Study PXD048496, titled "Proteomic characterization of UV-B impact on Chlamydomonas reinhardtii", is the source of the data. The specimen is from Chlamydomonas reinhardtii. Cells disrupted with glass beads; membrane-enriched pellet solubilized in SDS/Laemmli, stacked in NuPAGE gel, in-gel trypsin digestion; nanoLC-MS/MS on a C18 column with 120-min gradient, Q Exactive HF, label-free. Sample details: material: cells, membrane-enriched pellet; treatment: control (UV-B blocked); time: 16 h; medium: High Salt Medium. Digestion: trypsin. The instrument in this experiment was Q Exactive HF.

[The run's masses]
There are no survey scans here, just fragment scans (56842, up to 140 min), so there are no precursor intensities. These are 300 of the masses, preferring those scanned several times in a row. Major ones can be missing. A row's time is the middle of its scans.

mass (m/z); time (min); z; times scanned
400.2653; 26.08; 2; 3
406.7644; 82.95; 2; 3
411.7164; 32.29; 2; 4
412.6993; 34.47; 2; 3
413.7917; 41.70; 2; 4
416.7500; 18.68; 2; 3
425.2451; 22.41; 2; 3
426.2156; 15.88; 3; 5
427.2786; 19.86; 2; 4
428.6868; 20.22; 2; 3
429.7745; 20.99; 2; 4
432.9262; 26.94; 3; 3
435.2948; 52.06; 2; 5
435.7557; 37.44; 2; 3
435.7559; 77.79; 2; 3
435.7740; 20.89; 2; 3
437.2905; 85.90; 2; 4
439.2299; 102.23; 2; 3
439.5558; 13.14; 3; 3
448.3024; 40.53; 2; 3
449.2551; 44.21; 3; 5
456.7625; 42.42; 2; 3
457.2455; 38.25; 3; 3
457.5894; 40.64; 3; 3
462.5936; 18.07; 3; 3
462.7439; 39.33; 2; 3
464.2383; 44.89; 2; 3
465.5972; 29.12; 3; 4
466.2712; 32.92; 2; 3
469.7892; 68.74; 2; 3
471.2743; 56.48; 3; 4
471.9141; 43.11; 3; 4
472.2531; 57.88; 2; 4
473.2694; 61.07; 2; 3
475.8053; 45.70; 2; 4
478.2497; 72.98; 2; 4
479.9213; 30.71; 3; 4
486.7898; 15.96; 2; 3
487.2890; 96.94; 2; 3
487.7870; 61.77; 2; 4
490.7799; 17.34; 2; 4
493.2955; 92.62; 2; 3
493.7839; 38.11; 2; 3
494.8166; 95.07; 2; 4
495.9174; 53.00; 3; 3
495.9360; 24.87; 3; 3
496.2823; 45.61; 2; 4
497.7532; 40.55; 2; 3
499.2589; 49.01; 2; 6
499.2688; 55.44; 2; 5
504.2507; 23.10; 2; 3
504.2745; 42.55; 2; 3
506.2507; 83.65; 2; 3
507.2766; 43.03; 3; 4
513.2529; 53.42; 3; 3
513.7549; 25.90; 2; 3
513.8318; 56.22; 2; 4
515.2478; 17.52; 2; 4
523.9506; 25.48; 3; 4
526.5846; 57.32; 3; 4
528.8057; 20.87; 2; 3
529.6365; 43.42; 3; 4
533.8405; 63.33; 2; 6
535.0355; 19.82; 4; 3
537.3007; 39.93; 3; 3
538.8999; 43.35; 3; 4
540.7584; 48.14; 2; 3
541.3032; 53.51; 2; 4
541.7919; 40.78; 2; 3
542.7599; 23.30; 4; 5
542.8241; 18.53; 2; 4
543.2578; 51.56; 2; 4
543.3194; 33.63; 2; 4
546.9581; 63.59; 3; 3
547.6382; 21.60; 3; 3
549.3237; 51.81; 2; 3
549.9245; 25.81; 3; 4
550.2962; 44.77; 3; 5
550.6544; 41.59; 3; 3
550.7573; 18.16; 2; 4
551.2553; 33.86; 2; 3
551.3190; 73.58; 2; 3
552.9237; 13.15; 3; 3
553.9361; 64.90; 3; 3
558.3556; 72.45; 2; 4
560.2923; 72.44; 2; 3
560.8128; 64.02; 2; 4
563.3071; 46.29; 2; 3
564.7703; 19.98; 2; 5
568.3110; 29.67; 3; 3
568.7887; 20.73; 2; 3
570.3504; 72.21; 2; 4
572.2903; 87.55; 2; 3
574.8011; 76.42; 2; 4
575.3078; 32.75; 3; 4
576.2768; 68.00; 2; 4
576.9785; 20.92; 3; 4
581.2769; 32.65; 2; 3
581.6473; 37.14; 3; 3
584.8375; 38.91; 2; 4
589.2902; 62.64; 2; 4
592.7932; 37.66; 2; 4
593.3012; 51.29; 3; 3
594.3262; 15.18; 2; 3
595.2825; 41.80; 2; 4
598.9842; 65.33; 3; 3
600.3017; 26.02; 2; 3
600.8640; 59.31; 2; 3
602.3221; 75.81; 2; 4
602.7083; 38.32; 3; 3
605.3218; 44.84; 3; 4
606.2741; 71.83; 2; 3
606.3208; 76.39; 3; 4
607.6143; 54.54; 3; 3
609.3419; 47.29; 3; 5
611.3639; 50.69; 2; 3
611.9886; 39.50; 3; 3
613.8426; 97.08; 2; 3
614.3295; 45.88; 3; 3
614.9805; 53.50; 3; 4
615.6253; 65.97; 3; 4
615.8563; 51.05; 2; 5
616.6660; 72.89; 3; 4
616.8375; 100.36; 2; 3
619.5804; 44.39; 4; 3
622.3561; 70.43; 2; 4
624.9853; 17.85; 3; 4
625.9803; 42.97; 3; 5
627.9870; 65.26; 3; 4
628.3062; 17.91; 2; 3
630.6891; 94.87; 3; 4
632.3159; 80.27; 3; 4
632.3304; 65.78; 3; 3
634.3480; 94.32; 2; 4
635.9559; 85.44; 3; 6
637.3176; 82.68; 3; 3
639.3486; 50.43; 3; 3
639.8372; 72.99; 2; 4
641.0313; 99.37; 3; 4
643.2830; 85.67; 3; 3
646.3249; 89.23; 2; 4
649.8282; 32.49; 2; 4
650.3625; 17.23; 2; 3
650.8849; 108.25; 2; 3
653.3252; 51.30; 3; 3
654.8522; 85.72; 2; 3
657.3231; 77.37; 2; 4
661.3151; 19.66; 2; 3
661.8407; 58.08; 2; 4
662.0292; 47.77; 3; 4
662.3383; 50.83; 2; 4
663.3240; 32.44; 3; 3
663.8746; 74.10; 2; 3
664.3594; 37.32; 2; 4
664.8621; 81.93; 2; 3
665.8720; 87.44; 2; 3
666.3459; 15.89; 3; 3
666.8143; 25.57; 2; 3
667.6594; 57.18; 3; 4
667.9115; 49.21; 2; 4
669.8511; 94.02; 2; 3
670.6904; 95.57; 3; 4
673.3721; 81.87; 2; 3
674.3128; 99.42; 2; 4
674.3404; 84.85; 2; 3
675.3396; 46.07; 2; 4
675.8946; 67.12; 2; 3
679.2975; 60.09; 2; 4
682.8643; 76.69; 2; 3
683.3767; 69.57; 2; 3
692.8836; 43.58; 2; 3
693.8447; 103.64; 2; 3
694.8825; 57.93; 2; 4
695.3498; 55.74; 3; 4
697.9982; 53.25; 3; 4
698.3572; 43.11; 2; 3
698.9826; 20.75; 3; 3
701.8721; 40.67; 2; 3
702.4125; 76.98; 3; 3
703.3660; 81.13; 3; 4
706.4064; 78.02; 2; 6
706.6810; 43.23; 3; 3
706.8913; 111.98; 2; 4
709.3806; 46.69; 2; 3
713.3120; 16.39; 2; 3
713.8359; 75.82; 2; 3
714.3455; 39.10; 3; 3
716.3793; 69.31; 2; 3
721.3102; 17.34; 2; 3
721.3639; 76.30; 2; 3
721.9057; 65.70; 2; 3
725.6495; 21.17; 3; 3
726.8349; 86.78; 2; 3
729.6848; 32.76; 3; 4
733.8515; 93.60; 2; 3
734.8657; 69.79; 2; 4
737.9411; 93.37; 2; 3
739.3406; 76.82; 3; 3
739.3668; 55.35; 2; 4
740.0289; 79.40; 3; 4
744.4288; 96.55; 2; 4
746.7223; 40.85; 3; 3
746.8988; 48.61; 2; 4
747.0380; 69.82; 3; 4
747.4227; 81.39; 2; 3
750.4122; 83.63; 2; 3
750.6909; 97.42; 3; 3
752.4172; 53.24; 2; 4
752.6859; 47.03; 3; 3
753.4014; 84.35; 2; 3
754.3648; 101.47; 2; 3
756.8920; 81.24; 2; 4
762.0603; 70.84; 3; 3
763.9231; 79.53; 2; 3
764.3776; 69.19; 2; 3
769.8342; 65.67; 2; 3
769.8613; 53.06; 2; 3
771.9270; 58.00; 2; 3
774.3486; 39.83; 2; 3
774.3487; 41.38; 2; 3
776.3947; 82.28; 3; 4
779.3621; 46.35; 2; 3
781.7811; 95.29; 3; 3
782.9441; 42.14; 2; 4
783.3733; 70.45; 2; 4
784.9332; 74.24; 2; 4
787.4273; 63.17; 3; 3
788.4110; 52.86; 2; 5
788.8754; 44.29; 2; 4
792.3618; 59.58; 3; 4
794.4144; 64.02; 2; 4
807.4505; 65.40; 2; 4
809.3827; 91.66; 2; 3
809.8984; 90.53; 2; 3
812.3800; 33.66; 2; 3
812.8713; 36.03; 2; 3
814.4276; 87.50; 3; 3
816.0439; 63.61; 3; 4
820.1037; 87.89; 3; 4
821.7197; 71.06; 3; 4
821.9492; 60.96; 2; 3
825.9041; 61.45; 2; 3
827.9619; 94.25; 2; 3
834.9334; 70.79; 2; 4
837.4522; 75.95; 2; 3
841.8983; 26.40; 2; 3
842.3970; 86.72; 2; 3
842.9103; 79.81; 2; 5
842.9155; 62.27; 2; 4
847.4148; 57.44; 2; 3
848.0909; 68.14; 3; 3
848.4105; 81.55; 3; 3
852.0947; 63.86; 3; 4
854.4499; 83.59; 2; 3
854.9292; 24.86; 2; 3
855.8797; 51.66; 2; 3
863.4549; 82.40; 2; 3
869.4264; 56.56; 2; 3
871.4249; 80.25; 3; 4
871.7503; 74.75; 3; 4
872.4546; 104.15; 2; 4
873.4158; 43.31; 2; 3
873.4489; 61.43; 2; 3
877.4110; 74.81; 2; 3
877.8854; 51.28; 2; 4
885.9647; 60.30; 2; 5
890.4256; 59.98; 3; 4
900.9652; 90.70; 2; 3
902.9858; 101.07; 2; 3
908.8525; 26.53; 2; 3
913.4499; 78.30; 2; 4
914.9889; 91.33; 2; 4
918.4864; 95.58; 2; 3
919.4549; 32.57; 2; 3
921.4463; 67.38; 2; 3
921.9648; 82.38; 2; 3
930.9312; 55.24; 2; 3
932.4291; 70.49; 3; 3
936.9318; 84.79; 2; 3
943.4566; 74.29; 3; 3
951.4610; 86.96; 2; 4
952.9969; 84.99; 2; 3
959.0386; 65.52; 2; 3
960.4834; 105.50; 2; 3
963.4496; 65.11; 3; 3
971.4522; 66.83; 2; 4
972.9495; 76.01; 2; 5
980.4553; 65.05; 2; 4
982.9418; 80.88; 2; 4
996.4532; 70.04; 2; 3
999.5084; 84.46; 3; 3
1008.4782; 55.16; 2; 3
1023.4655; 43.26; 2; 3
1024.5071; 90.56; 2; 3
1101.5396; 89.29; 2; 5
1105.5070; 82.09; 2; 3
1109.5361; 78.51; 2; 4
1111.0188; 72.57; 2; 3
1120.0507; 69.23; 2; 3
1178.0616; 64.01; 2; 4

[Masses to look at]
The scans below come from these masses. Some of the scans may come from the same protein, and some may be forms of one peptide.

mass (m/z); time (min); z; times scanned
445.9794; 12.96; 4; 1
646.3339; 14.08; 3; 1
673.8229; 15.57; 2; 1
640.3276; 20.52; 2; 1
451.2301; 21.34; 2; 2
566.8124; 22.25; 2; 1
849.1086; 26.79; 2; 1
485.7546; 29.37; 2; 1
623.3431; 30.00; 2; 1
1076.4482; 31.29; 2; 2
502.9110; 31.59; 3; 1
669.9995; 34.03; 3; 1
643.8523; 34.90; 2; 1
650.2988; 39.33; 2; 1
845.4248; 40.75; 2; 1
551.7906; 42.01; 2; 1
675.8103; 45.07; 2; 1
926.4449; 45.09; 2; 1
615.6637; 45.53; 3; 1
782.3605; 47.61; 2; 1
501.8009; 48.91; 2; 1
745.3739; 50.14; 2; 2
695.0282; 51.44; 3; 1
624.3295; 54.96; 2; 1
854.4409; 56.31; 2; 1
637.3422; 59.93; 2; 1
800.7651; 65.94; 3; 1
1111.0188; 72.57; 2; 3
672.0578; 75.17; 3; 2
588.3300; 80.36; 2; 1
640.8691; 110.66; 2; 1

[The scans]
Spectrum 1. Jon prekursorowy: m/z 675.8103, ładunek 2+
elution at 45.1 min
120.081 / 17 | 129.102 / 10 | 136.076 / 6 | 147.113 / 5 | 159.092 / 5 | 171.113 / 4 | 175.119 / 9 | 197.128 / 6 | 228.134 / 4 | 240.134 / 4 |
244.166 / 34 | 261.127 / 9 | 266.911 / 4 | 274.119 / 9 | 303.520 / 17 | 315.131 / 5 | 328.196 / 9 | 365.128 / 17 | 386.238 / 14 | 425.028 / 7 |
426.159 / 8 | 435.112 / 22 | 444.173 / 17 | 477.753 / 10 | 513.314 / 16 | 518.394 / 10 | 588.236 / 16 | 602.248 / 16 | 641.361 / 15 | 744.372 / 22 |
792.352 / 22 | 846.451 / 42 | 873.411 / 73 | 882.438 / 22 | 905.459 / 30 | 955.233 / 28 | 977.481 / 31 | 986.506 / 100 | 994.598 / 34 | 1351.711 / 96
Proposed peptide: GC[+57.0215]FLEDQAWPK [very strong, 99%]
Source protein: Uncharacterized protein (CHLRE_03g200250v5, A8IXQ5)
Annotation: 120.081 is F immonium | 129.102 is y1-H2O | 147.113 is y1 | 159.092 is W immonium | 244.166 is y2 | 315.131 is internal-DQA | 365.128 is b3 | 444.173 is internal-EDQA | 744.372 is y6 | 873.411 is y7

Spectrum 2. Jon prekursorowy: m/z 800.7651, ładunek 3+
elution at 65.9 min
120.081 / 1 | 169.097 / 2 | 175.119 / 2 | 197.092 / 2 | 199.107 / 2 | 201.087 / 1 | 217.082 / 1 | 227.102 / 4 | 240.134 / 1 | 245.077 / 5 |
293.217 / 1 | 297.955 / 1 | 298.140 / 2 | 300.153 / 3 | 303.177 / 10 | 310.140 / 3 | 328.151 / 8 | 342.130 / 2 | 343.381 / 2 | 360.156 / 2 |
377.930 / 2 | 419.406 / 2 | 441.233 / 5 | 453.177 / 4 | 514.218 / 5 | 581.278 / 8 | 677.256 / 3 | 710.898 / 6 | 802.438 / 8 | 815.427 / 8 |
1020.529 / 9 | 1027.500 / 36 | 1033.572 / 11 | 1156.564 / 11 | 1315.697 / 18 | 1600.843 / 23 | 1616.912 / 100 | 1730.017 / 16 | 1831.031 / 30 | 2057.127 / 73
Proposed peptide: DEVPETLPVPVIRPELTPDQR [moderate, 65%]
Source protein: Uncharacterized protein (CHLRE_12g537550v5, A0A2K3D588), if the peptide is right
Annotation: 175.119 is y1 | 199.107 is internal-TP | 217.082 is a2 | 227.102 is internal-PE | 245.077 is b2 | 303.177 is y2 | 310.140 is internal-PET-H2O | 328.151 is internal-PET | 441.233 is internal-PETL | 710.898 is y12++ | 1616.912 is y14 | 1730.017 is y15 | 1831.031 is y16 | 2057.127 is y18

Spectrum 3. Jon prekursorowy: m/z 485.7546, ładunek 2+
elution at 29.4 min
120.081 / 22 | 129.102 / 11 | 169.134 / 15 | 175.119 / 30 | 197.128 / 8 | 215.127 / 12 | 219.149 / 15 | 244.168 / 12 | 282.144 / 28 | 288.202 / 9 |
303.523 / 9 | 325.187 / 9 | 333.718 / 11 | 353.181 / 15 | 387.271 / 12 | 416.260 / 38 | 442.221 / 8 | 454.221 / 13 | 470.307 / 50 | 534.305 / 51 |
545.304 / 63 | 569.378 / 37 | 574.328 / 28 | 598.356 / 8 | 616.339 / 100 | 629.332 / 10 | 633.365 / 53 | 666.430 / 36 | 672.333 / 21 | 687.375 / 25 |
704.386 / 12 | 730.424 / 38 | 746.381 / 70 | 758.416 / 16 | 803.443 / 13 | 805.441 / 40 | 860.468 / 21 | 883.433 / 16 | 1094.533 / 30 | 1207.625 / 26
Proposed peptide: [-17.0265]-QEPVM[+15.9949]VLR [very strong, 99%]
Source protein: S1 motif domain-containing protein (CHLRE_12g490000v5, A0A2K3D261)
Annotation: 175.119 is y1 | 288.202 is y2 | 387.271 is y3 | 470.307 is y4-CH4SO | 534.305 is y4 | 569.378 is y5-CH4SO | 666.430 is y6-CH4SO | 730.424 is y6

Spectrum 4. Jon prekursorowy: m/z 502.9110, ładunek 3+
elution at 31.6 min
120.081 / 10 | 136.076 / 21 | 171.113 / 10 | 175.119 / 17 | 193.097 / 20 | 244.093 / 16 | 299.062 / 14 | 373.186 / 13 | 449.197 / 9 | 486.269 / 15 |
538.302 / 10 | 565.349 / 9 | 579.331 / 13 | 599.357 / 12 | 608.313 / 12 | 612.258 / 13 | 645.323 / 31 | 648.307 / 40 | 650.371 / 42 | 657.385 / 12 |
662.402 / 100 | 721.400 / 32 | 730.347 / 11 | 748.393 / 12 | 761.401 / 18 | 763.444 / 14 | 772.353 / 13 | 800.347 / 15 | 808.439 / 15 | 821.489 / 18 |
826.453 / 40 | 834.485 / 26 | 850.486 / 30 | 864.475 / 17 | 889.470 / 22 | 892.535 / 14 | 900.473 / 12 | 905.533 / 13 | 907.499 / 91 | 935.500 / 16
Proposed peptide: GC[+57.0215]FLEDQAWPKR [strong, 90%]
Source protein: Uncharacterized protein (CHLRE_03g200250v5, A8IXQ5)
Annotation: 120.081 is F immonium | 175.119 is y1 | 645.323 is y10++ | 657.385 is y5 | 900.473 is y7

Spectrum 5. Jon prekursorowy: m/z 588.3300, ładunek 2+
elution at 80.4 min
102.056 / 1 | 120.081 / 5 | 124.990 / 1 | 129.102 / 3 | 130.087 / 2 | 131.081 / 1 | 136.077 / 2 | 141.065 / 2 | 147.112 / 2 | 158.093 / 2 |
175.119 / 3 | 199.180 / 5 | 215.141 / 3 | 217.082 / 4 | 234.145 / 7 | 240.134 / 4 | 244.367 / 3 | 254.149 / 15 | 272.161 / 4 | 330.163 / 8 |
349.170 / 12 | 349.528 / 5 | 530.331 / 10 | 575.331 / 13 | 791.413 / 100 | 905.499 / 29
Proposed peptide: GTLLSELLDSK [very strong, 99%]
Source protein: GYF domain-containing protein (CHLRE_04g225350v5, A0A2K3DUJ0)
Annotation: 102.056 is E immonium | 129.102 is y1-H2O | 130.087 is y1-NH3 | 131.081 is a2 | 141.065 is b2-H2O | 147.112 is y1 | 217.082 is internal-SE | 234.145 is y2 | 254.149 is b3-H2O | 272.161 is b3 | 330.163 is internal-LSE | 349.170 is y3 | 575.331 is y5 | 791.413 is y7

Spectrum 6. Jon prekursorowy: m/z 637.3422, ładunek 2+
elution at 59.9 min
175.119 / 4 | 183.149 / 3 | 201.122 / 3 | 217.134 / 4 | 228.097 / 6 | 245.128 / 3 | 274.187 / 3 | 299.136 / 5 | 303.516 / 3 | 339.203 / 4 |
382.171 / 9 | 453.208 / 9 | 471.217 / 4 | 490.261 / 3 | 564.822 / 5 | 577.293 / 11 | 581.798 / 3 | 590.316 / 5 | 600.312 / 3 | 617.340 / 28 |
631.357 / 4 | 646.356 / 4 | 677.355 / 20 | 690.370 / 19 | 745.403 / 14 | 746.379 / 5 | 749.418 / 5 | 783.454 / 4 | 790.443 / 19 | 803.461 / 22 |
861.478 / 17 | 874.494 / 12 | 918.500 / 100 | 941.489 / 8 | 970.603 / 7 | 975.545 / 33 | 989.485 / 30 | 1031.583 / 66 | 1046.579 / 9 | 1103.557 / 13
Proposed peptide: [+27.9949]-GAAATALLSSEVR [strong, 85%]
Source protein: S1 motif domain-containing protein (CHLRE_12g490000v5, A0A2K3D261)
Annotation: 175.119 is y1 | 228.097 is b3 | 274.187 is y2 | 299.136 is b4 | 382.171 is b5-H2O | 453.208 is b6-H2O | 471.217 is b6 | 490.261 is y4 | 577.293 is y5 | 690.370 is y6 | 803.461 is y7 | 874.494 is y8 | 975.545 is y9 | 1046.579 is y10

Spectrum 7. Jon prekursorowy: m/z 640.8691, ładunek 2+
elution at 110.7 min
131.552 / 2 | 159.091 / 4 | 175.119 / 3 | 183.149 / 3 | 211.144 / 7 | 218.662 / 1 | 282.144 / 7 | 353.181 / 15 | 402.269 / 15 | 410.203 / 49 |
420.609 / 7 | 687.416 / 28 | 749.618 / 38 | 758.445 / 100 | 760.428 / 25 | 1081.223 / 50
Proposed peptide: [-17.0265]-QGLAGLAALLQSR [very strong, 99%]
Source protein: NADPH:adrenodoxin oxidoreductase, mitochondrial (CHLRE_13g562550v5, A0A2K3CZ17)
Annotation: 175.119 is y1 | 282.144 is b3 | 353.181 is b4 | 410.203 is b5 | 687.416 is y6 | 758.445 is y7 | 760.428 is b9-H2O

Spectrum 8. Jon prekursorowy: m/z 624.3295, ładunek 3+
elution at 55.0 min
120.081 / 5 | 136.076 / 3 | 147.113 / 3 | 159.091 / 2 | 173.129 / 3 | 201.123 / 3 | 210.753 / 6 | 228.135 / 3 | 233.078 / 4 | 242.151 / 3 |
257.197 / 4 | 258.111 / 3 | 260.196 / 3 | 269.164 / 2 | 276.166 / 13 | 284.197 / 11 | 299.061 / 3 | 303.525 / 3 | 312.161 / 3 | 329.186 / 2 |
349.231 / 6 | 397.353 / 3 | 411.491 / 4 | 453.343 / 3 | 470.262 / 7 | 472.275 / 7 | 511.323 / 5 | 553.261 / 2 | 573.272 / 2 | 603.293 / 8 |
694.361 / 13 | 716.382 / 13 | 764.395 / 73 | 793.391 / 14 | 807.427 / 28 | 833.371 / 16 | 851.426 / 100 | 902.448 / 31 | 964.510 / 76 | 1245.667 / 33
Proposed peptide: VAAEVVSELAGEDQALAAK [moderate, 65%]
Source protein: Methyl-accepting transducer domain-containing protein (CHLRE_07g334900v5, A0A2K3DK43), if the peptide is right
Annotation: 147.113 is y1 | 201.123 is y2-NH3 | 242.151 is b3 | 470.262 is b5 | 716.382 is y7 | 902.448 is y9
Probably co-isolated: GIILSPYLDTR, 2+, precursor 624.35. Ions: 276.166 is y2 | 284.197 is b3 | 764.395 is y6 | 851.426 is y7 | 964.510 is y8

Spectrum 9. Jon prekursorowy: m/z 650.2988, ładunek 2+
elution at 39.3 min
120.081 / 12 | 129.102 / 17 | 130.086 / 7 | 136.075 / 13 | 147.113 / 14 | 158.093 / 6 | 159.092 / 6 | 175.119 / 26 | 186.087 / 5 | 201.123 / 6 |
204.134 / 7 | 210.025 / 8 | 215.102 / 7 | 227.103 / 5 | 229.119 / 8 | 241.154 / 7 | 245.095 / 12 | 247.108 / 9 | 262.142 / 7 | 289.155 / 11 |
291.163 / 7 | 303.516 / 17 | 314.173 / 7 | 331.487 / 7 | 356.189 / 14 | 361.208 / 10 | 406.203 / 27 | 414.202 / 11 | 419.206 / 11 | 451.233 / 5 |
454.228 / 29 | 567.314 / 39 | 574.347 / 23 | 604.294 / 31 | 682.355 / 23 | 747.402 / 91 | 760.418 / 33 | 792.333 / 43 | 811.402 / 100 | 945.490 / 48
Proposed peptide: [-17.0265]-QYVDPM[+15.9949]IYSGK [very strong, 99%]
Source protein: Pherophorin domain-containing protein (CHLRE_02g095150v5, A0A2K3E1Y4)
Annotation: 129.102 is y1-H2O | 130.086 is y1-NH3 | 136.075 is Y immonium | 147.113 is y1 | 204.134 is y2 | 247.108 is a2 | 291.163 is y3 | 406.203 is y7++ | 454.228 is y4 | 567.314 is y5 | 747.402 is y7-CH4SO | 811.402 is y7

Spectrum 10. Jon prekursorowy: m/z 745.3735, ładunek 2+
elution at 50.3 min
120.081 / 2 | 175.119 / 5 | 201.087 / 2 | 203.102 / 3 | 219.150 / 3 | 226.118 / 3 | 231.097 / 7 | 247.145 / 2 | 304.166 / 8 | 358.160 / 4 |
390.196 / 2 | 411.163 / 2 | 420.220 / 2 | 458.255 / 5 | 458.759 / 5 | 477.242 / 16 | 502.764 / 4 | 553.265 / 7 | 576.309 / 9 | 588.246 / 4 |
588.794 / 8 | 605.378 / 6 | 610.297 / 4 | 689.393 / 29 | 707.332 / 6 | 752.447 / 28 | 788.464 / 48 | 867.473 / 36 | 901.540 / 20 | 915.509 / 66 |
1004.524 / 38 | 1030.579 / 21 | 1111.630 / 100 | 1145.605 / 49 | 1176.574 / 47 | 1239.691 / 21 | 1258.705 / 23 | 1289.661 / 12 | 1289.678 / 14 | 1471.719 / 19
Proposed peptide: EAIGDHDFFLVAR [very strong, 99%]
Source protein: Uncharacterized protein (CHLRE_03g200250v5, A8IXQ5)
Annotation: 120.081 is F immonium | 175.119 is y1 | 201.087 is b2 | 502.764 is y8++ | 588.794 is y10++ | 605.378 is y5 | 752.447 is y6 | 867.473 is y7 | 1004.524 is y8 | 1176.574 is y10 | 1289.661 is y11

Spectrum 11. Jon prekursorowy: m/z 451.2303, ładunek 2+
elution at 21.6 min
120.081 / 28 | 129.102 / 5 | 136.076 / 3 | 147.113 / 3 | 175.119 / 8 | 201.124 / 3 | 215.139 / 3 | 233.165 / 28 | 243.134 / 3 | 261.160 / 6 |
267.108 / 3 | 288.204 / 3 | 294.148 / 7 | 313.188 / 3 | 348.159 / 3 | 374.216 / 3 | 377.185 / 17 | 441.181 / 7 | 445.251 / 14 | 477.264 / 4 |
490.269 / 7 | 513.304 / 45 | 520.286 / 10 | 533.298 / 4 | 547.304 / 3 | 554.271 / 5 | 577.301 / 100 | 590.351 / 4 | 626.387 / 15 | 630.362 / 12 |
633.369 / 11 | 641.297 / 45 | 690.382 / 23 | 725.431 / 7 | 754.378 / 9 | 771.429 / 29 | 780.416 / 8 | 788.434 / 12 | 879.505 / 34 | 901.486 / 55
Proposed peptide: FLSLM[+15.9949]M[+15.9949]K [very strong, 99%]
Source protein: Uncharacterized protein (CHLRE_05g234637v5, A8JE07)
Annotation: 120.081 is F immonium | 129.102 is y1-H2O | 147.113 is y1 | 233.165 is a2 | 261.160 is b2 | 294.148 is y2 | 348.159 is internal-SLM[+15.9949] | 377.185 is y3-CH4SO | 441.181 is y3 | 490.269 is y4-CH4SO | 554.271 is y4 | 577.301 is y5-CH4SO | 641.297 is y5 | 690.382 is y6-CH4SO | 754.378 is y6

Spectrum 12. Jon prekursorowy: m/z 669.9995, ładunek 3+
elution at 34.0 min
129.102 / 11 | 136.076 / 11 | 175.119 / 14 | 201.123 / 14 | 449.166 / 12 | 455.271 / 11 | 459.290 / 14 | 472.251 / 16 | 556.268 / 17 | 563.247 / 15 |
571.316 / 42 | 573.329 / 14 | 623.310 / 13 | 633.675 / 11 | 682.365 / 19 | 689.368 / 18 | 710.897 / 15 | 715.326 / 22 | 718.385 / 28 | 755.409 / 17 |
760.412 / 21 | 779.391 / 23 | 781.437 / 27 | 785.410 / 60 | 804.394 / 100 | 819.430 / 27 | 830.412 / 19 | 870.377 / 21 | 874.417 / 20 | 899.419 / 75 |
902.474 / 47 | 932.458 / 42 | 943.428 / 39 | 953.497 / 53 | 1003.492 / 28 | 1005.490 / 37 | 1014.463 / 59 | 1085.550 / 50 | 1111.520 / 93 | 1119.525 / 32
Proposed peptide: RANLYADAGADATFVEAPR [very strong, 99%]
Source protein: Uncharacterized protein (CHLRE_03g200250v5, A8IXQ5)
Annotation: 136.076 is Y immonium | 175.119 is y1 | 455.271 is b4 | 472.251 is y4 | 556.268 is y16+++ | 571.316 is y5 | 689.368 is b6 | 718.385 is y6 | 804.394 is b7 | 819.430 is y7 | 932.458 is b9 | 1003.492 is b10 | 1005.490 is y9

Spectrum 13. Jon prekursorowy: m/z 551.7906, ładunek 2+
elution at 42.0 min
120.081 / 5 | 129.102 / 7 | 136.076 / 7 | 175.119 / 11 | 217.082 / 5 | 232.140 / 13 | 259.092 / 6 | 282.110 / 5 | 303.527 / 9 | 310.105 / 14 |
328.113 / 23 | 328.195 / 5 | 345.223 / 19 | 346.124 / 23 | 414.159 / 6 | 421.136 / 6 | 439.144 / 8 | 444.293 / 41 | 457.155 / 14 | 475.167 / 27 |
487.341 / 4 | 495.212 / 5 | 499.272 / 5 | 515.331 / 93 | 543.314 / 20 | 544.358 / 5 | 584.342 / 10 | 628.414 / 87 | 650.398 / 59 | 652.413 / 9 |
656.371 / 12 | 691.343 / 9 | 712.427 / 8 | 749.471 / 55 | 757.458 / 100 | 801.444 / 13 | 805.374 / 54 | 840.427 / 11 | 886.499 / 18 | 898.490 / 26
Proposed peptide: [+27.9949]-STEELAVIGR [strong, 85%]
Source protein: Uncharacterized protein (CHLRE_03g200250v5, A8IXQ5)
Annotation: 175.119 is y1 | 217.082 is b2 | 232.140 is y2 | 259.092 is internal-EE | 328.113 is b3-H2O | 328.195 is y3-NH3 | 345.223 is y3 | 346.124 is b3 | 444.293 is y4 | 457.155 is b4-H2O | 475.167 is b4 | 515.331 is y5 | 628.414 is y6 | 757.458 is y7 | 886.499 is y8

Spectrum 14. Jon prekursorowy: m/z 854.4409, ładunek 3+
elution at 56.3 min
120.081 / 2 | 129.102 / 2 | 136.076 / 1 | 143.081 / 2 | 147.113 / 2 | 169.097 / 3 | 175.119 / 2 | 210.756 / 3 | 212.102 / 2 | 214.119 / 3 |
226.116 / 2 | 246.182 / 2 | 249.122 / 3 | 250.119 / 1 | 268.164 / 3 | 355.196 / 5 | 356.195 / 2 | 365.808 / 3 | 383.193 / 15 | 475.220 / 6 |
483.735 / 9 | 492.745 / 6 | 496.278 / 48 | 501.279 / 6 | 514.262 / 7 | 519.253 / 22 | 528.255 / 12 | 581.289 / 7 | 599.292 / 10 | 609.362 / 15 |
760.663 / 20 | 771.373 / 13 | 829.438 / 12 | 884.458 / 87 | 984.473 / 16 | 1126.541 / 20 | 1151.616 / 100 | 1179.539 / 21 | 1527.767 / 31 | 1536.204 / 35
Proposed peptide: AAAAAQEAAAASAAAAAAPAVPAGASPWAK [strong, 90%]
Source protein: GYF domain-containing protein (CHLRE_04g225350v5, A0A2K3DUJ0)
Annotation: 129.102 is y1-H2O | 143.081 is b2 | 147.113 is y1 | 169.097 is internal-AP | 214.119 is b3 | 226.116 is internal-PAG | 268.164 is internal-PAV | 356.195 is b5 | 501.279 is y4 | 884.458 is y9 | 984.473 is b12 | 1126.541 is b14 | 1151.616 is y12

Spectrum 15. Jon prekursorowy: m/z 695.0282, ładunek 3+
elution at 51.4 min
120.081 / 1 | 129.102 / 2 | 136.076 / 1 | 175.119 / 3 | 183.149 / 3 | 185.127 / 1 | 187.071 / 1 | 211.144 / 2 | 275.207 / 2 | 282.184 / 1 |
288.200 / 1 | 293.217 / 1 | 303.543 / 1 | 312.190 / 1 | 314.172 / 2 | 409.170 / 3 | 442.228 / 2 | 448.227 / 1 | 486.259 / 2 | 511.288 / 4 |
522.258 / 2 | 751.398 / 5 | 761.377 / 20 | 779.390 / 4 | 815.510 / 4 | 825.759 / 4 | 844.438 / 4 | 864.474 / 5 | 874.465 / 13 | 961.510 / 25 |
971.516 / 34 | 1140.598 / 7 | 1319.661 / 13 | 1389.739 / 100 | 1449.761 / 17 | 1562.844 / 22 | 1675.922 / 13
Proposed peptide: AAAINTAELGEAPLTGGELER [weak, 60%]
Source protein: SET domain-containing protein (CHLRE_16g664000v5, A0A2K3CTQ7), if the peptide is right
Annotation: 175.119 is y1 | 312.190 is internal-PLT | 314.172 is internal-AEL | 486.259 is y9++ | 761.377 is y7 | 874.465 is y8 | 971.516 is y9

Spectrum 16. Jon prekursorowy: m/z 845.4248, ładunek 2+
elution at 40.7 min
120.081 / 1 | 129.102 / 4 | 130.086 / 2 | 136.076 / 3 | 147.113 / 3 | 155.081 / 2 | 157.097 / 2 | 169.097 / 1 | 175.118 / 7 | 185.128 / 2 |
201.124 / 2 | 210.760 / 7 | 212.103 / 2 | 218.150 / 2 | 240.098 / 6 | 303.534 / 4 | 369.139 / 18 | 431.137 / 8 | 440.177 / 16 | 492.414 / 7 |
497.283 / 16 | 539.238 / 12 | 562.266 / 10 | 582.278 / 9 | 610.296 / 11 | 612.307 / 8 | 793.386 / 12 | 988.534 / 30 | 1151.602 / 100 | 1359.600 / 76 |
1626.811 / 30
Proposed peptide: [-17.0265]-QQEAVYEATRAELAK [very strong, 99%]
Source protein: Suppressor of forked domain-containing protein (CHLRE_16g670300v5, A0A2K3CUA0)
Annotation: 129.102 is y1-H2O | 130.086 is y1-NH3 | 136.076 is Y immonium | 147.113 is y1 | 185.128 is internal-LA | 201.124 is y2-NH3 | 212.103 is a2 | 218.150 is y2 | 240.098 is b2 | 369.139 is b3 | 440.177 is b4 | 539.238 is b5 | 988.534 is y9 | 1151.602 is y10 | 1359.600 is b12

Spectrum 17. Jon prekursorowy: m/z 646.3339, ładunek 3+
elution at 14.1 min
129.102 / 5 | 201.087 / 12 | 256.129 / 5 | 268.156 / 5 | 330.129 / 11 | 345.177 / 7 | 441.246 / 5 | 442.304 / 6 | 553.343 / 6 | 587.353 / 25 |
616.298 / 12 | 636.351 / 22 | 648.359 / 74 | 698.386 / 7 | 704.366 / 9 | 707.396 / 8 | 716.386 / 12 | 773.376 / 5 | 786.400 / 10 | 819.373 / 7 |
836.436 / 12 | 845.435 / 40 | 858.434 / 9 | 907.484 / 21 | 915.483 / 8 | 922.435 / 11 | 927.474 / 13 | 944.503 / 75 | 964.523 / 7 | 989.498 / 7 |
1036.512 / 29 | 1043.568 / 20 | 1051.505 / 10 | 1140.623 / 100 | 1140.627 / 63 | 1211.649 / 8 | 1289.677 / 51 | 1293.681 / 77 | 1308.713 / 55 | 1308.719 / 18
Proposed peptide: AEEVAEPAPVVEEPASGKK [very strong, 99%]
Source protein: Srp40 C-terminal domain-containing protein (CHLRE_01g055400v5, A0A2K3E8B7)
Annotation: 129.102 is y1-H2O | 201.087 is b2 | 256.129 is internal-PAS | 330.129 is b3 | 441.246 is internal-PASGK | 587.353 is y6 | 698.386 is y7-H2O | 716.386 is y7 | 845.435 is y8 | 927.474 is y9-NH3 | 944.503 is y9 | 1043.568 is y10 | 1140.627 is y11 | 1211.649 is y12 | 1308.713 is y13

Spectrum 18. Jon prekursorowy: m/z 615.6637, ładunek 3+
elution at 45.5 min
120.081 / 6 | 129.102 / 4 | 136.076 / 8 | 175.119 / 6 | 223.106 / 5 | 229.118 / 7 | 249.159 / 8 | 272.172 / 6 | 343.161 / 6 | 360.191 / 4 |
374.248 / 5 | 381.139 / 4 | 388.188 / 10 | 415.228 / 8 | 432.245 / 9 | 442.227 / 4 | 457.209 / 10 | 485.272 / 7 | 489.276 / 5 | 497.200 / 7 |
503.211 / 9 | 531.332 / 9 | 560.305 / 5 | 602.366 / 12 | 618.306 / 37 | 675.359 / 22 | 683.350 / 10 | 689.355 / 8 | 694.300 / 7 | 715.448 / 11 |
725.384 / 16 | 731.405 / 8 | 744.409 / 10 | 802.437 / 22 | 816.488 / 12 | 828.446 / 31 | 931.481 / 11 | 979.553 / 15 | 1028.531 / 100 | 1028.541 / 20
Proposed peptide: LYNDLVVPEIEADKAR [very strong, 99%]
Source protein: Methyl-accepting transducer domain-containing protein (CHLRE_07g334900v5, A0A2K3DK43)
Annotation: 136.076 is Y immonium | 175.119 is y1 | 249.159 is a2 | 374.248 is y3 | 489.276 is y4 | 560.305 is y5 | 689.355 is y6 | 802.437 is y7 | 931.481 is y8 | 1028.541 is y9

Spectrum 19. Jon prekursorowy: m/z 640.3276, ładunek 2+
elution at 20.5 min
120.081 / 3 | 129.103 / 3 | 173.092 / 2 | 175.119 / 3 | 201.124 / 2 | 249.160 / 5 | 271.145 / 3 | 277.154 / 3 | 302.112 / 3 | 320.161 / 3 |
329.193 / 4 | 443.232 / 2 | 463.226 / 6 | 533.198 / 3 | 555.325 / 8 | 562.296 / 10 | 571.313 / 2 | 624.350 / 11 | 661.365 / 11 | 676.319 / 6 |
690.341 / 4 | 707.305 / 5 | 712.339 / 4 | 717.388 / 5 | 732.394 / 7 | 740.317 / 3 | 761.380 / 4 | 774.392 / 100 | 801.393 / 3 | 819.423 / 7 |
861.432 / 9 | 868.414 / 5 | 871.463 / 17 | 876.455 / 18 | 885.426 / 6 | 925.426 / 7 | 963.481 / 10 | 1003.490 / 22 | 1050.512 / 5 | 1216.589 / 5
Proposed peptide: LYTQPSFNPGR [very strong, 99%]
Source protein: SET domain-containing protein (CHLRE_16g664000v5, A0A2K3CTQ7)
Annotation: 120.081 is F immonium | 175.119 is y1 | 249.160 is a2 | 277.154 is b2 | 329.193 is y3 | 443.232 is y4 | 690.341 is b6 | 774.392 is y7 | 885.426 is y8-NH3 | 1003.490 is y9

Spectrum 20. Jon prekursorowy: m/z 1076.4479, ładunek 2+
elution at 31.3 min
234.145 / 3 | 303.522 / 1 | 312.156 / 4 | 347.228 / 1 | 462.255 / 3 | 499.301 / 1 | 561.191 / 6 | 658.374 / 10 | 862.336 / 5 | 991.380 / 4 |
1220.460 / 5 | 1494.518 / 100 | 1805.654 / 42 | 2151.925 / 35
Proposed peptide: C[+39.9949]TC[+57.0215]RPGFENNC[+57.0215]DPVDISK [weak, 40%]
Source protein: Pherophorin domain-containing protein (CHLRE_02g095150v5, A0A2K3E1Y4), if the peptide is right
Annotation: 234.145 is y2 | 312.156 is internal-DPV | 347.228 is y3 | 462.255 is y4 | 561.191 is b4 | 658.374 is y6 | 862.336 is b7 | 991.380 is b8 | 1494.518 is b12 | 1805.654 is b15

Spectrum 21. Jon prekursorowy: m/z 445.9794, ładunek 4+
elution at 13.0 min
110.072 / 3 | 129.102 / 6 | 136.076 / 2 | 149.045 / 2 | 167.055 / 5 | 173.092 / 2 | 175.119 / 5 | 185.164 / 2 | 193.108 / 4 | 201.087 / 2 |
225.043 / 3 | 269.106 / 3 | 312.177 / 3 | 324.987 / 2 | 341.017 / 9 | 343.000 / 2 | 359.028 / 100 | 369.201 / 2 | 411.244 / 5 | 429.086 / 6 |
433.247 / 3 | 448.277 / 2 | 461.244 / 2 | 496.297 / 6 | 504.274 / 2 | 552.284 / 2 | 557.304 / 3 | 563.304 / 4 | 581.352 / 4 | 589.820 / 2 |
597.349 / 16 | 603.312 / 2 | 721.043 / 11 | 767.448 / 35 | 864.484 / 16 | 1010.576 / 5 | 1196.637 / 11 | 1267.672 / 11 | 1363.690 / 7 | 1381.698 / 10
Proposed peptide: AGAEANAADDKGLTALHR [very strong, 99%]
Source protein: Uncharacterized protein (CHLRE_17g735350v5, A0A2K3CRC2)
Annotation: 110.072 is H immonium | 175.119 is y1 | 312.177 is y2 | 448.277 is y8++ | 461.244 is y13+++ | 496.297 is y4 | 563.304 is y10++ | 589.820 is y11-H2O++ | 597.349 is y5 | 767.448 is y7 | 1010.576 is y9 | 1196.637 is y11 | 1267.672 is y12

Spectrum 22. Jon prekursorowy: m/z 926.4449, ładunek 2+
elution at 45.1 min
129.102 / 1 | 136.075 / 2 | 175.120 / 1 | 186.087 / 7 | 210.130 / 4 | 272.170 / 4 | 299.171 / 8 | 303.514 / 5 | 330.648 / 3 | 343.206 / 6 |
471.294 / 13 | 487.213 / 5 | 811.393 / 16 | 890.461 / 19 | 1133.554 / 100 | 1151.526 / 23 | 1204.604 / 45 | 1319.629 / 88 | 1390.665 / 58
Proposed peptide: ANLYADAGADATFVEAPR [very strong, 99%]
Source protein: Uncharacterized protein (CHLRE_03g200250v5, A8IXQ5)
Annotation: 136.075 is Y immonium | 175.120 is y1 | 186.087 is b2 | 272.170 is y2 | 299.171 is b3 | 343.206 is y3 | 890.461 is y8 | 1133.554 is y11 | 1204.604 is y12 | 1319.629 is y13 | 1390.665 is y14

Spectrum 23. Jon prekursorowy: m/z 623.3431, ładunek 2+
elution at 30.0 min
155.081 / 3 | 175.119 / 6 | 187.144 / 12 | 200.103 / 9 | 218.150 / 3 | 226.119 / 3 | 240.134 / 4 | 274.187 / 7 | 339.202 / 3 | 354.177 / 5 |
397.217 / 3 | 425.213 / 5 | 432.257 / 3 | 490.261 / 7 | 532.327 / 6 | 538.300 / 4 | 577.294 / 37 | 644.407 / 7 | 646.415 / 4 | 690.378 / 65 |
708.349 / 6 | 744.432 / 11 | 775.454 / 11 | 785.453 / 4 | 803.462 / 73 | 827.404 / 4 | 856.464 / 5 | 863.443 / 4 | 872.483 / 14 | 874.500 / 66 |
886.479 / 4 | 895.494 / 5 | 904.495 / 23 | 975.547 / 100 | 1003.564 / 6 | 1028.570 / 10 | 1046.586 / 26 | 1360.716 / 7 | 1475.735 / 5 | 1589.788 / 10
Compared with scan 6, this peptide measures about 28.00 Da lighter. The peaks in common include that scan's y2, y4, y5, y6, y7, y8, y9 and y10. Shifted by that mass: scan 6's b3 to 200.103.
Proposed peptide: GAAATALLSSEVR [very strong, 99%]
Source protein: S1 motif domain-containing protein (CHLRE_12g490000v5, A0A2K3D261)
Annotation: 175.119 is y1 | 200.103 is b3 | 274.187 is y2 | 354.177 is b5-H2O | 425.213 is b6-H2O | 490.261 is y4 | 538.300 is b7-H2O | 577.294 is y5 | 690.378 is y6 | 785.453 is y7-H2O | 803.462 is y7 | 874.500 is y8 | 975.547 is y9 | 1028.570 is y10-H2O | 1046.586 is y10

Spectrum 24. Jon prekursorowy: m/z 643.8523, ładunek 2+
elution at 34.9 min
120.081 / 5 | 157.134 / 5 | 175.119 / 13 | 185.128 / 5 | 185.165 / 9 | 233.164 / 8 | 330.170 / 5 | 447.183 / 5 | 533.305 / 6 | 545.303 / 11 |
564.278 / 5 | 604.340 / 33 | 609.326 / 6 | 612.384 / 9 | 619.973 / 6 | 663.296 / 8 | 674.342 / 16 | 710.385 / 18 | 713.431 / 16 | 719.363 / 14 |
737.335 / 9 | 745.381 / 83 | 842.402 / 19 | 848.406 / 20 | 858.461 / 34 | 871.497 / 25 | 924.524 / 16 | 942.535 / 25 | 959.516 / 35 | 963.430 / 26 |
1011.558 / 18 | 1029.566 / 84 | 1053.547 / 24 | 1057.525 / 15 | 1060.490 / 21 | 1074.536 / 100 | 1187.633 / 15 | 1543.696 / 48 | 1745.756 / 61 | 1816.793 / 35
Proposed peptide: VLDTLAEIQER [very strong, 99%]
Source protein: Uncharacterized protein (CHLRE_13g588550v5, A8HUY7)
Annotation: 175.119 is y1 | 185.165 is a2 | 545.303 is y4 | 674.342 is y5 | 745.381 is y6 | 858.461 is y7 | 959.516 is y8 | 1057.525 is y9-NH3 | 1074.536 is y9 | 1187.633 is y10

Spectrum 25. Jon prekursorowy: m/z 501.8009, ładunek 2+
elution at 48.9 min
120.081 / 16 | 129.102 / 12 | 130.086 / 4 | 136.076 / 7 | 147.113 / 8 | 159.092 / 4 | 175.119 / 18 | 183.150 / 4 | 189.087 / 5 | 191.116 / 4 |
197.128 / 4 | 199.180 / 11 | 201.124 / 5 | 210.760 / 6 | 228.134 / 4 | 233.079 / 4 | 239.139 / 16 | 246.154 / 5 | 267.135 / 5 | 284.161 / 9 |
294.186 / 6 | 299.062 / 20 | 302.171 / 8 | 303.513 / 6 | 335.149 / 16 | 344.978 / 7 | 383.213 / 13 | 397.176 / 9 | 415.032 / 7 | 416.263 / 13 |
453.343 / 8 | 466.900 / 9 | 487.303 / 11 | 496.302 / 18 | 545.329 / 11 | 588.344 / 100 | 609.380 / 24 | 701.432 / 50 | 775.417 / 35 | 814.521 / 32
Proposed peptide: TSLLTALAGR [very strong, 98%]
Source protein: ABC transporter domain-containing protein (CHLRE_12g547300v5, A0A2K3D6G1)
Annotation: 175.119 is y1 | 189.087 is b2 | 201.124 is internal-SL | 284.161 is b3-H2O | 302.171 is b3 | 416.263 is y4 | 487.303 is y5 | 588.344 is y6 | 701.432 is y7 | 814.521 is y8

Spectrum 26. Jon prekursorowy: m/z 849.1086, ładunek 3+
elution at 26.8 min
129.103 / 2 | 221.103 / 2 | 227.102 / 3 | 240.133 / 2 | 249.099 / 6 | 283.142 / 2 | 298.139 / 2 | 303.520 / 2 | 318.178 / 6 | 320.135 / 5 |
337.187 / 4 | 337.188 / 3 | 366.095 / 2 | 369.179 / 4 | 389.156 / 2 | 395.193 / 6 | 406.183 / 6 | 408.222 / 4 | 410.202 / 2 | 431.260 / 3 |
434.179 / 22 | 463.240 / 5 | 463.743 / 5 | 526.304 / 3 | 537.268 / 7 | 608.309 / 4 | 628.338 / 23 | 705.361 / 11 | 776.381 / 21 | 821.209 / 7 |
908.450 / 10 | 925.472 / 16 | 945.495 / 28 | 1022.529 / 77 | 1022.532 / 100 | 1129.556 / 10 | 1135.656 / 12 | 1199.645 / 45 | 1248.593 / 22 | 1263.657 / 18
Proposed peptide: AIPAPAPAAEPAAPAPEPPAEPAAQGGK selected as M+1 [weak, 45%]
Source protein: GYF domain-containing protein (CHLRE_04g225350v5, A0A2K3DUJ0), if the peptide is right
Annotation: 129.103 is y1-H2O | 240.133 is internal-APA | 298.139 is internal-AEP | 337.187 is internal-PAPA | 369.179 is internal-PAAE | 395.193 is internal-PAPE | 408.222 is internal-PAPAA | 463.240 is y10++ | 463.743 is y10++ isotope | 537.268 is internal-PAPAAE | 628.338 is y7 | 908.450 is y10-NH3 | 925.472 is y10 | 1022.529 is y11

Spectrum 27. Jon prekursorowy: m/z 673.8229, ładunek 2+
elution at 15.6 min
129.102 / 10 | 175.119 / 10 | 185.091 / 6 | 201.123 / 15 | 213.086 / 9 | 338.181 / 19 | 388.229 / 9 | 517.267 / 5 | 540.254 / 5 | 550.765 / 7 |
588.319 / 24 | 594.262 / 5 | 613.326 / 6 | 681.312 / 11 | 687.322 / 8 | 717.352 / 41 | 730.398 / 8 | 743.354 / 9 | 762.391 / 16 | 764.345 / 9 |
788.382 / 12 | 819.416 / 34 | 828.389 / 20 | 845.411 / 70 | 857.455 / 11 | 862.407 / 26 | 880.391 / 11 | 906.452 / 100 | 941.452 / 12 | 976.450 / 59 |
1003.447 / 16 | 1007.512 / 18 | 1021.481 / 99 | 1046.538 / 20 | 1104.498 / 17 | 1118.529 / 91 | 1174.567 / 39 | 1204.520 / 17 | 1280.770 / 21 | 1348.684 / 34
Proposed peptide: EIQMQEAEAAAR [very strong, 99%]
Source protein: GYF domain-containing protein (CHLRE_04g225350v5, A0A2K3DUJ0)
Annotation: 175.119 is y1 | 388.229 is y4 | 517.267 is y5 | 717.352 is y7 | 828.389 is y8-NH3 | 845.411 is y8 | 976.450 is y9 | 1104.498 is y10

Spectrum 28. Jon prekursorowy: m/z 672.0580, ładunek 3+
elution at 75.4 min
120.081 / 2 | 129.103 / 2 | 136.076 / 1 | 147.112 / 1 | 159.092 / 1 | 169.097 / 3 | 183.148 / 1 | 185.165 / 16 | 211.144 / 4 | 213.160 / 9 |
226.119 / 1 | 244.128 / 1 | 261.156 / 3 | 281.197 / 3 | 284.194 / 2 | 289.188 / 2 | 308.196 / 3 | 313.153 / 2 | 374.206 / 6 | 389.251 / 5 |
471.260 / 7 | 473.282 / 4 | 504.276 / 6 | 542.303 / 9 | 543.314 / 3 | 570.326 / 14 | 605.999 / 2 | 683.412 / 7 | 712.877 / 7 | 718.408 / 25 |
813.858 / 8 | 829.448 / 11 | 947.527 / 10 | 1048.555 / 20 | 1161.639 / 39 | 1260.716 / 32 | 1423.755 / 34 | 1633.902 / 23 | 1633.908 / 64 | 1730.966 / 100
Proposed peptide: LVAPPLYVLTTQTLDKNK [very strong, 99%]
Source protein: S1 motif domain-containing protein (CHLRE_12g490000v5, A0A2K3D261)
Annotation: 129.103 is y1-H2O | 136.076 is Y immonium | 147.112 is y1 | 169.097 is internal-AP | 183.148 is internal-PL-CO | 185.165 is a2 | 211.144 is internal-PL | 213.160 is b2 | 244.128 is y2-NH3 | 261.156 is y2 | 284.194 is b3 | 308.196 is internal-PPL | 374.206 is internal-PLY | 389.251 is y3 | 471.260 is internal-PPLY | 504.276 is y4 | 570.326 is internal-PPLYV | 683.412 is internal-PPLYVL | 718.408 is y6 | 829.448 is y7-NH3 | 947.527 is y8 | 1048.555 is y9 | 1161.639 is y10 | 1260.716 is y11 | 1423.755 is y12 | 1633.908 is y14 | 1730.966 is y15

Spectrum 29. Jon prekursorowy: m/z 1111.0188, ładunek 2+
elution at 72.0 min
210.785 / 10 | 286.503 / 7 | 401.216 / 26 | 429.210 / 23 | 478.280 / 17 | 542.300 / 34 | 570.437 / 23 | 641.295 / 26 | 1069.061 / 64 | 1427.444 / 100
Proposed peptide: [-17.0265]-QFGIIVM[+15.9949]TTSAGIM[+15.9949]DHEEAR [weak, 60%]
Source protein: Uncharacterized protein (CHLRE_05g234637v5, A8JE07), if the peptide is right
Annotation: 401.216 is a4 | 429.210 is b4 | 542.300 is b5 | 641.295 is y5

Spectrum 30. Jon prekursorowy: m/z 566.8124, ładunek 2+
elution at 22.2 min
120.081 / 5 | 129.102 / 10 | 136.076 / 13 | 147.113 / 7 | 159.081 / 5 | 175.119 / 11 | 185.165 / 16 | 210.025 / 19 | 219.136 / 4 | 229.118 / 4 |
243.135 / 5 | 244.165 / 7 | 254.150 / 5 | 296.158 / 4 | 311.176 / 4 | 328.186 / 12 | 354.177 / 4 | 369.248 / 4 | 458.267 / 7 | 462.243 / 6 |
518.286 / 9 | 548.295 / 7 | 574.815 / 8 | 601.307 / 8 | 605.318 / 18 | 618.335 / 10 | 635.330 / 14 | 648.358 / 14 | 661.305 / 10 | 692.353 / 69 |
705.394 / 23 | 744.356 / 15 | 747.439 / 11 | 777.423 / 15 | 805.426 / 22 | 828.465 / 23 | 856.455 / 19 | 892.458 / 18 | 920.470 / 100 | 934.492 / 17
Proposed peptide: VLDLSSGGSGLK [very strong, 99%]
Source protein: Thioredoxin domain-containing protein (CHLRE_13g586050v5, A0A2K3D0R0)
Annotation: 129.102 is y1-H2O | 147.113 is y1 | 185.165 is a2 | 229.118 is internal-LD | 328.186 is b3 | 518.286 is y6 | 605.318 is y7 | 692.353 is y8 | 805.426 is y9 | 920.470 is y10

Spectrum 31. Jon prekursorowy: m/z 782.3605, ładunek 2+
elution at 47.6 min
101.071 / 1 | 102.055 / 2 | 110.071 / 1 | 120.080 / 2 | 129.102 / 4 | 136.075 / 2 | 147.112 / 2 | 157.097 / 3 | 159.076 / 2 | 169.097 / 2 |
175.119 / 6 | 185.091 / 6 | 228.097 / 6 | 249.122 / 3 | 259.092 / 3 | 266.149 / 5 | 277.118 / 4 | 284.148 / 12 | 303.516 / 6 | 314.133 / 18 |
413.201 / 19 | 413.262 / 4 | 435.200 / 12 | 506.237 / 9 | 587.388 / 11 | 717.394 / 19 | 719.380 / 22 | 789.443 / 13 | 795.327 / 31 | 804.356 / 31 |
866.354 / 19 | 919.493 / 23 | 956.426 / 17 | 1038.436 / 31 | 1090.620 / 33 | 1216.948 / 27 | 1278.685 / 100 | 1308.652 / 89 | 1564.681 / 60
Proposed peptide: [+27.9949]-GVEVLTAAC[+57.0215]EAC[+57.0215]QK [strong, 85%]
Source protein: S1 motif domain-containing protein (CHLRE_12g490000v5, A0A2K3D261)
Annotation: 101.071 is Q immonium | 102.055 is E immonium | 129.102 is y1-H2O | 147.112 is y1 | 157.097 is a2 | 185.091 is b2 | 314.133 is b3 | 413.201 is b4 | 435.200 is y3 | 506.237 is y4 | 1038.436 is y9

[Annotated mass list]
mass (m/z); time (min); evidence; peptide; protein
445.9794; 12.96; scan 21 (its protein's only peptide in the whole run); AGAEANAADDKGLTALHR; Uncharacterized protein (A0A2K3CRC2) (rests on one peptide)
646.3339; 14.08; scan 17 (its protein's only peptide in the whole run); AEEVAEPAPVVEEPASGKK; Srp40 C-terminal domain-containing protein (A0A2K3E8B7) (rests on one peptide)
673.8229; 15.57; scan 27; EIQMQEAEAAAR; GYF domain-containing protein (A0A2K3DUJ0)
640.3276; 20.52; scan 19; LYTQPSFNPGR; SET domain-containing protein (A0A2K3CTQ7)
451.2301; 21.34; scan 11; FLSLM[+15.9949]M[+15.9949]K; Uncharacterized protein (A8JE07)
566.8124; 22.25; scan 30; VLDLSSGGSGLK; Thioredoxin domain-containing protein (A0A2K3D0R0)
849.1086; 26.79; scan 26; AIPAPAPAAEPAAPAPEPPAEPAAQGGK selected as M+1 (only a guess); GYF domain-containing protein (A0A2K3DUJ0), if the peptide is right
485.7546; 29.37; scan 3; [-17.0265]-QEPVM[+15.9949]VLR; S1 motif domain-containing protein (A0A2K3D261)
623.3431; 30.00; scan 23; GAAATALLSSEVR; S1 motif domain-containing protein (A0A2K3D261)
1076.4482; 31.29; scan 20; C[+39.9949]TC[+57.0215]RPGFENNC[+57.0215]DPVDISK (only a guess); Pherophorin domain-containing protein (A0A2K3E1Y4), if the peptide is right
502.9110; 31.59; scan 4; GC[+57.0215]FLEDQAWPKR; Uncharacterized protein (A8IXQ5)
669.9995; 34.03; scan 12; RANLYADAGADATFVEAPR; Uncharacterized protein (A8IXQ5)
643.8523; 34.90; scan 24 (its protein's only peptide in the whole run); VLDTLAEIQER; Uncharacterized protein (A8HUY7) (rests on one peptide)
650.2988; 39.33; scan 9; [-17.0265]-QYVDPM[+15.9949]IYSGK; Pherophorin domain-containing protein (A0A2K3E1Y4)
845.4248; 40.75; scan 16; [-17.0265]-QQEAVYEATRAELAK; Suppressor of forked domain-containing protein (A0A2K3CUA0)
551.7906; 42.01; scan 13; [+27.9949]-STEELAVIGR; Uncharacterized protein (A8IXQ5)
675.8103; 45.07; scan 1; GC[+57.0215]FLEDQAWPK; Uncharacterized protein (A8IXQ5)
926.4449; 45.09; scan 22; ANLYADAGADATFVEAPR; Uncharacterized protein (A8IXQ5)
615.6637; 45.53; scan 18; LYNDLVVPEIEADKAR; Methyl-accepting transducer domain-containing protein (A0A2K3DK43)
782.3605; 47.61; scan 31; [+27.9949]-GVEVLTAAC[+57.0215]EAC[+57.0215]QK; S1 motif domain-containing protein (A0A2K3D261)
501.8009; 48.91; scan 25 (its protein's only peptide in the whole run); TSLLTALAGR; ABC transporter domain-containing protein (A0A2K3D6G1) (rests on one peptide)
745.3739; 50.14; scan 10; EAIGDHDFFLVAR; Uncharacterized protein (A8IXQ5)
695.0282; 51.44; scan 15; AAAINTAELGEAPLTGGELER (uncertain); SET domain-containing protein (A0A2K3CTQ7), if the peptide is right
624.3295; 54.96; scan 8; VAAEVVSELAGEDQALAAK (uncertain); Methyl-accepting transducer domain-containing protein (A0A2K3DK43), if the peptide is right
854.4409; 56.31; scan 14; AAAAAQEAAAASAAAAAAPAVPAGASPWAK; GYF domain-containing protein (A0A2K3DUJ0)
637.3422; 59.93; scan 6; [+27.9949]-GAAATALLSSEVR; S1 motif domain-containing protein (A0A2K3D261)
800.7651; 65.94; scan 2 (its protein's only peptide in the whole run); DEVPETLPVPVIRPELTPDQR (uncertain); Uncharacterized protein (A0A2K3D588), if the peptide is right (rests on one peptide)
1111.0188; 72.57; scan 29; [-17.0265]-QFGIIVM[+15.9949]TTSAGIM[+15.9949]DHEEAR (uncertain); Uncharacterized protein (A8JE07), if the peptide is right
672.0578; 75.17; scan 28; LVAPPLYVLTTQTLDKNK; S1 motif domain-containing protein (A0A2K3D261)
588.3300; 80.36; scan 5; GTLLSELLDSK; GYF domain-containing protein (A0A2K3DUJ0)
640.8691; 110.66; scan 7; [-17.0265]-QGLAGLAALLQSR; NADPH:adrenodoxin oxidoreductase, mitochondrial (A0A2K3CZ17)

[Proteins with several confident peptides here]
- Scans 1, 4, 10, 12, 13 and 22: 6 peptides of Uncharacterized protein (CHLRE_03g200250v5, A8IXQ5). These scans cover residues 144-155, 179-191 and 209-237 of its 346 residues.
- Scans 3, 6, 23, 28 and 31: 4 peptides of S1 motif domain-containing protein (CHLRE_12g490000v5, A0A2K3D261). These scans cover residues 69-76, 166-178 and 234-265 of its 333 residues.
- Scans 5, 14 and 27: 3 peptides of GYF domain-containing protein (CHLRE_04g225350v5, A0A2K3DUJ0). These scans cover residues 955-966, 970-999 and 1085-1095 of its 1509 residues. Scan 26 may belong here too.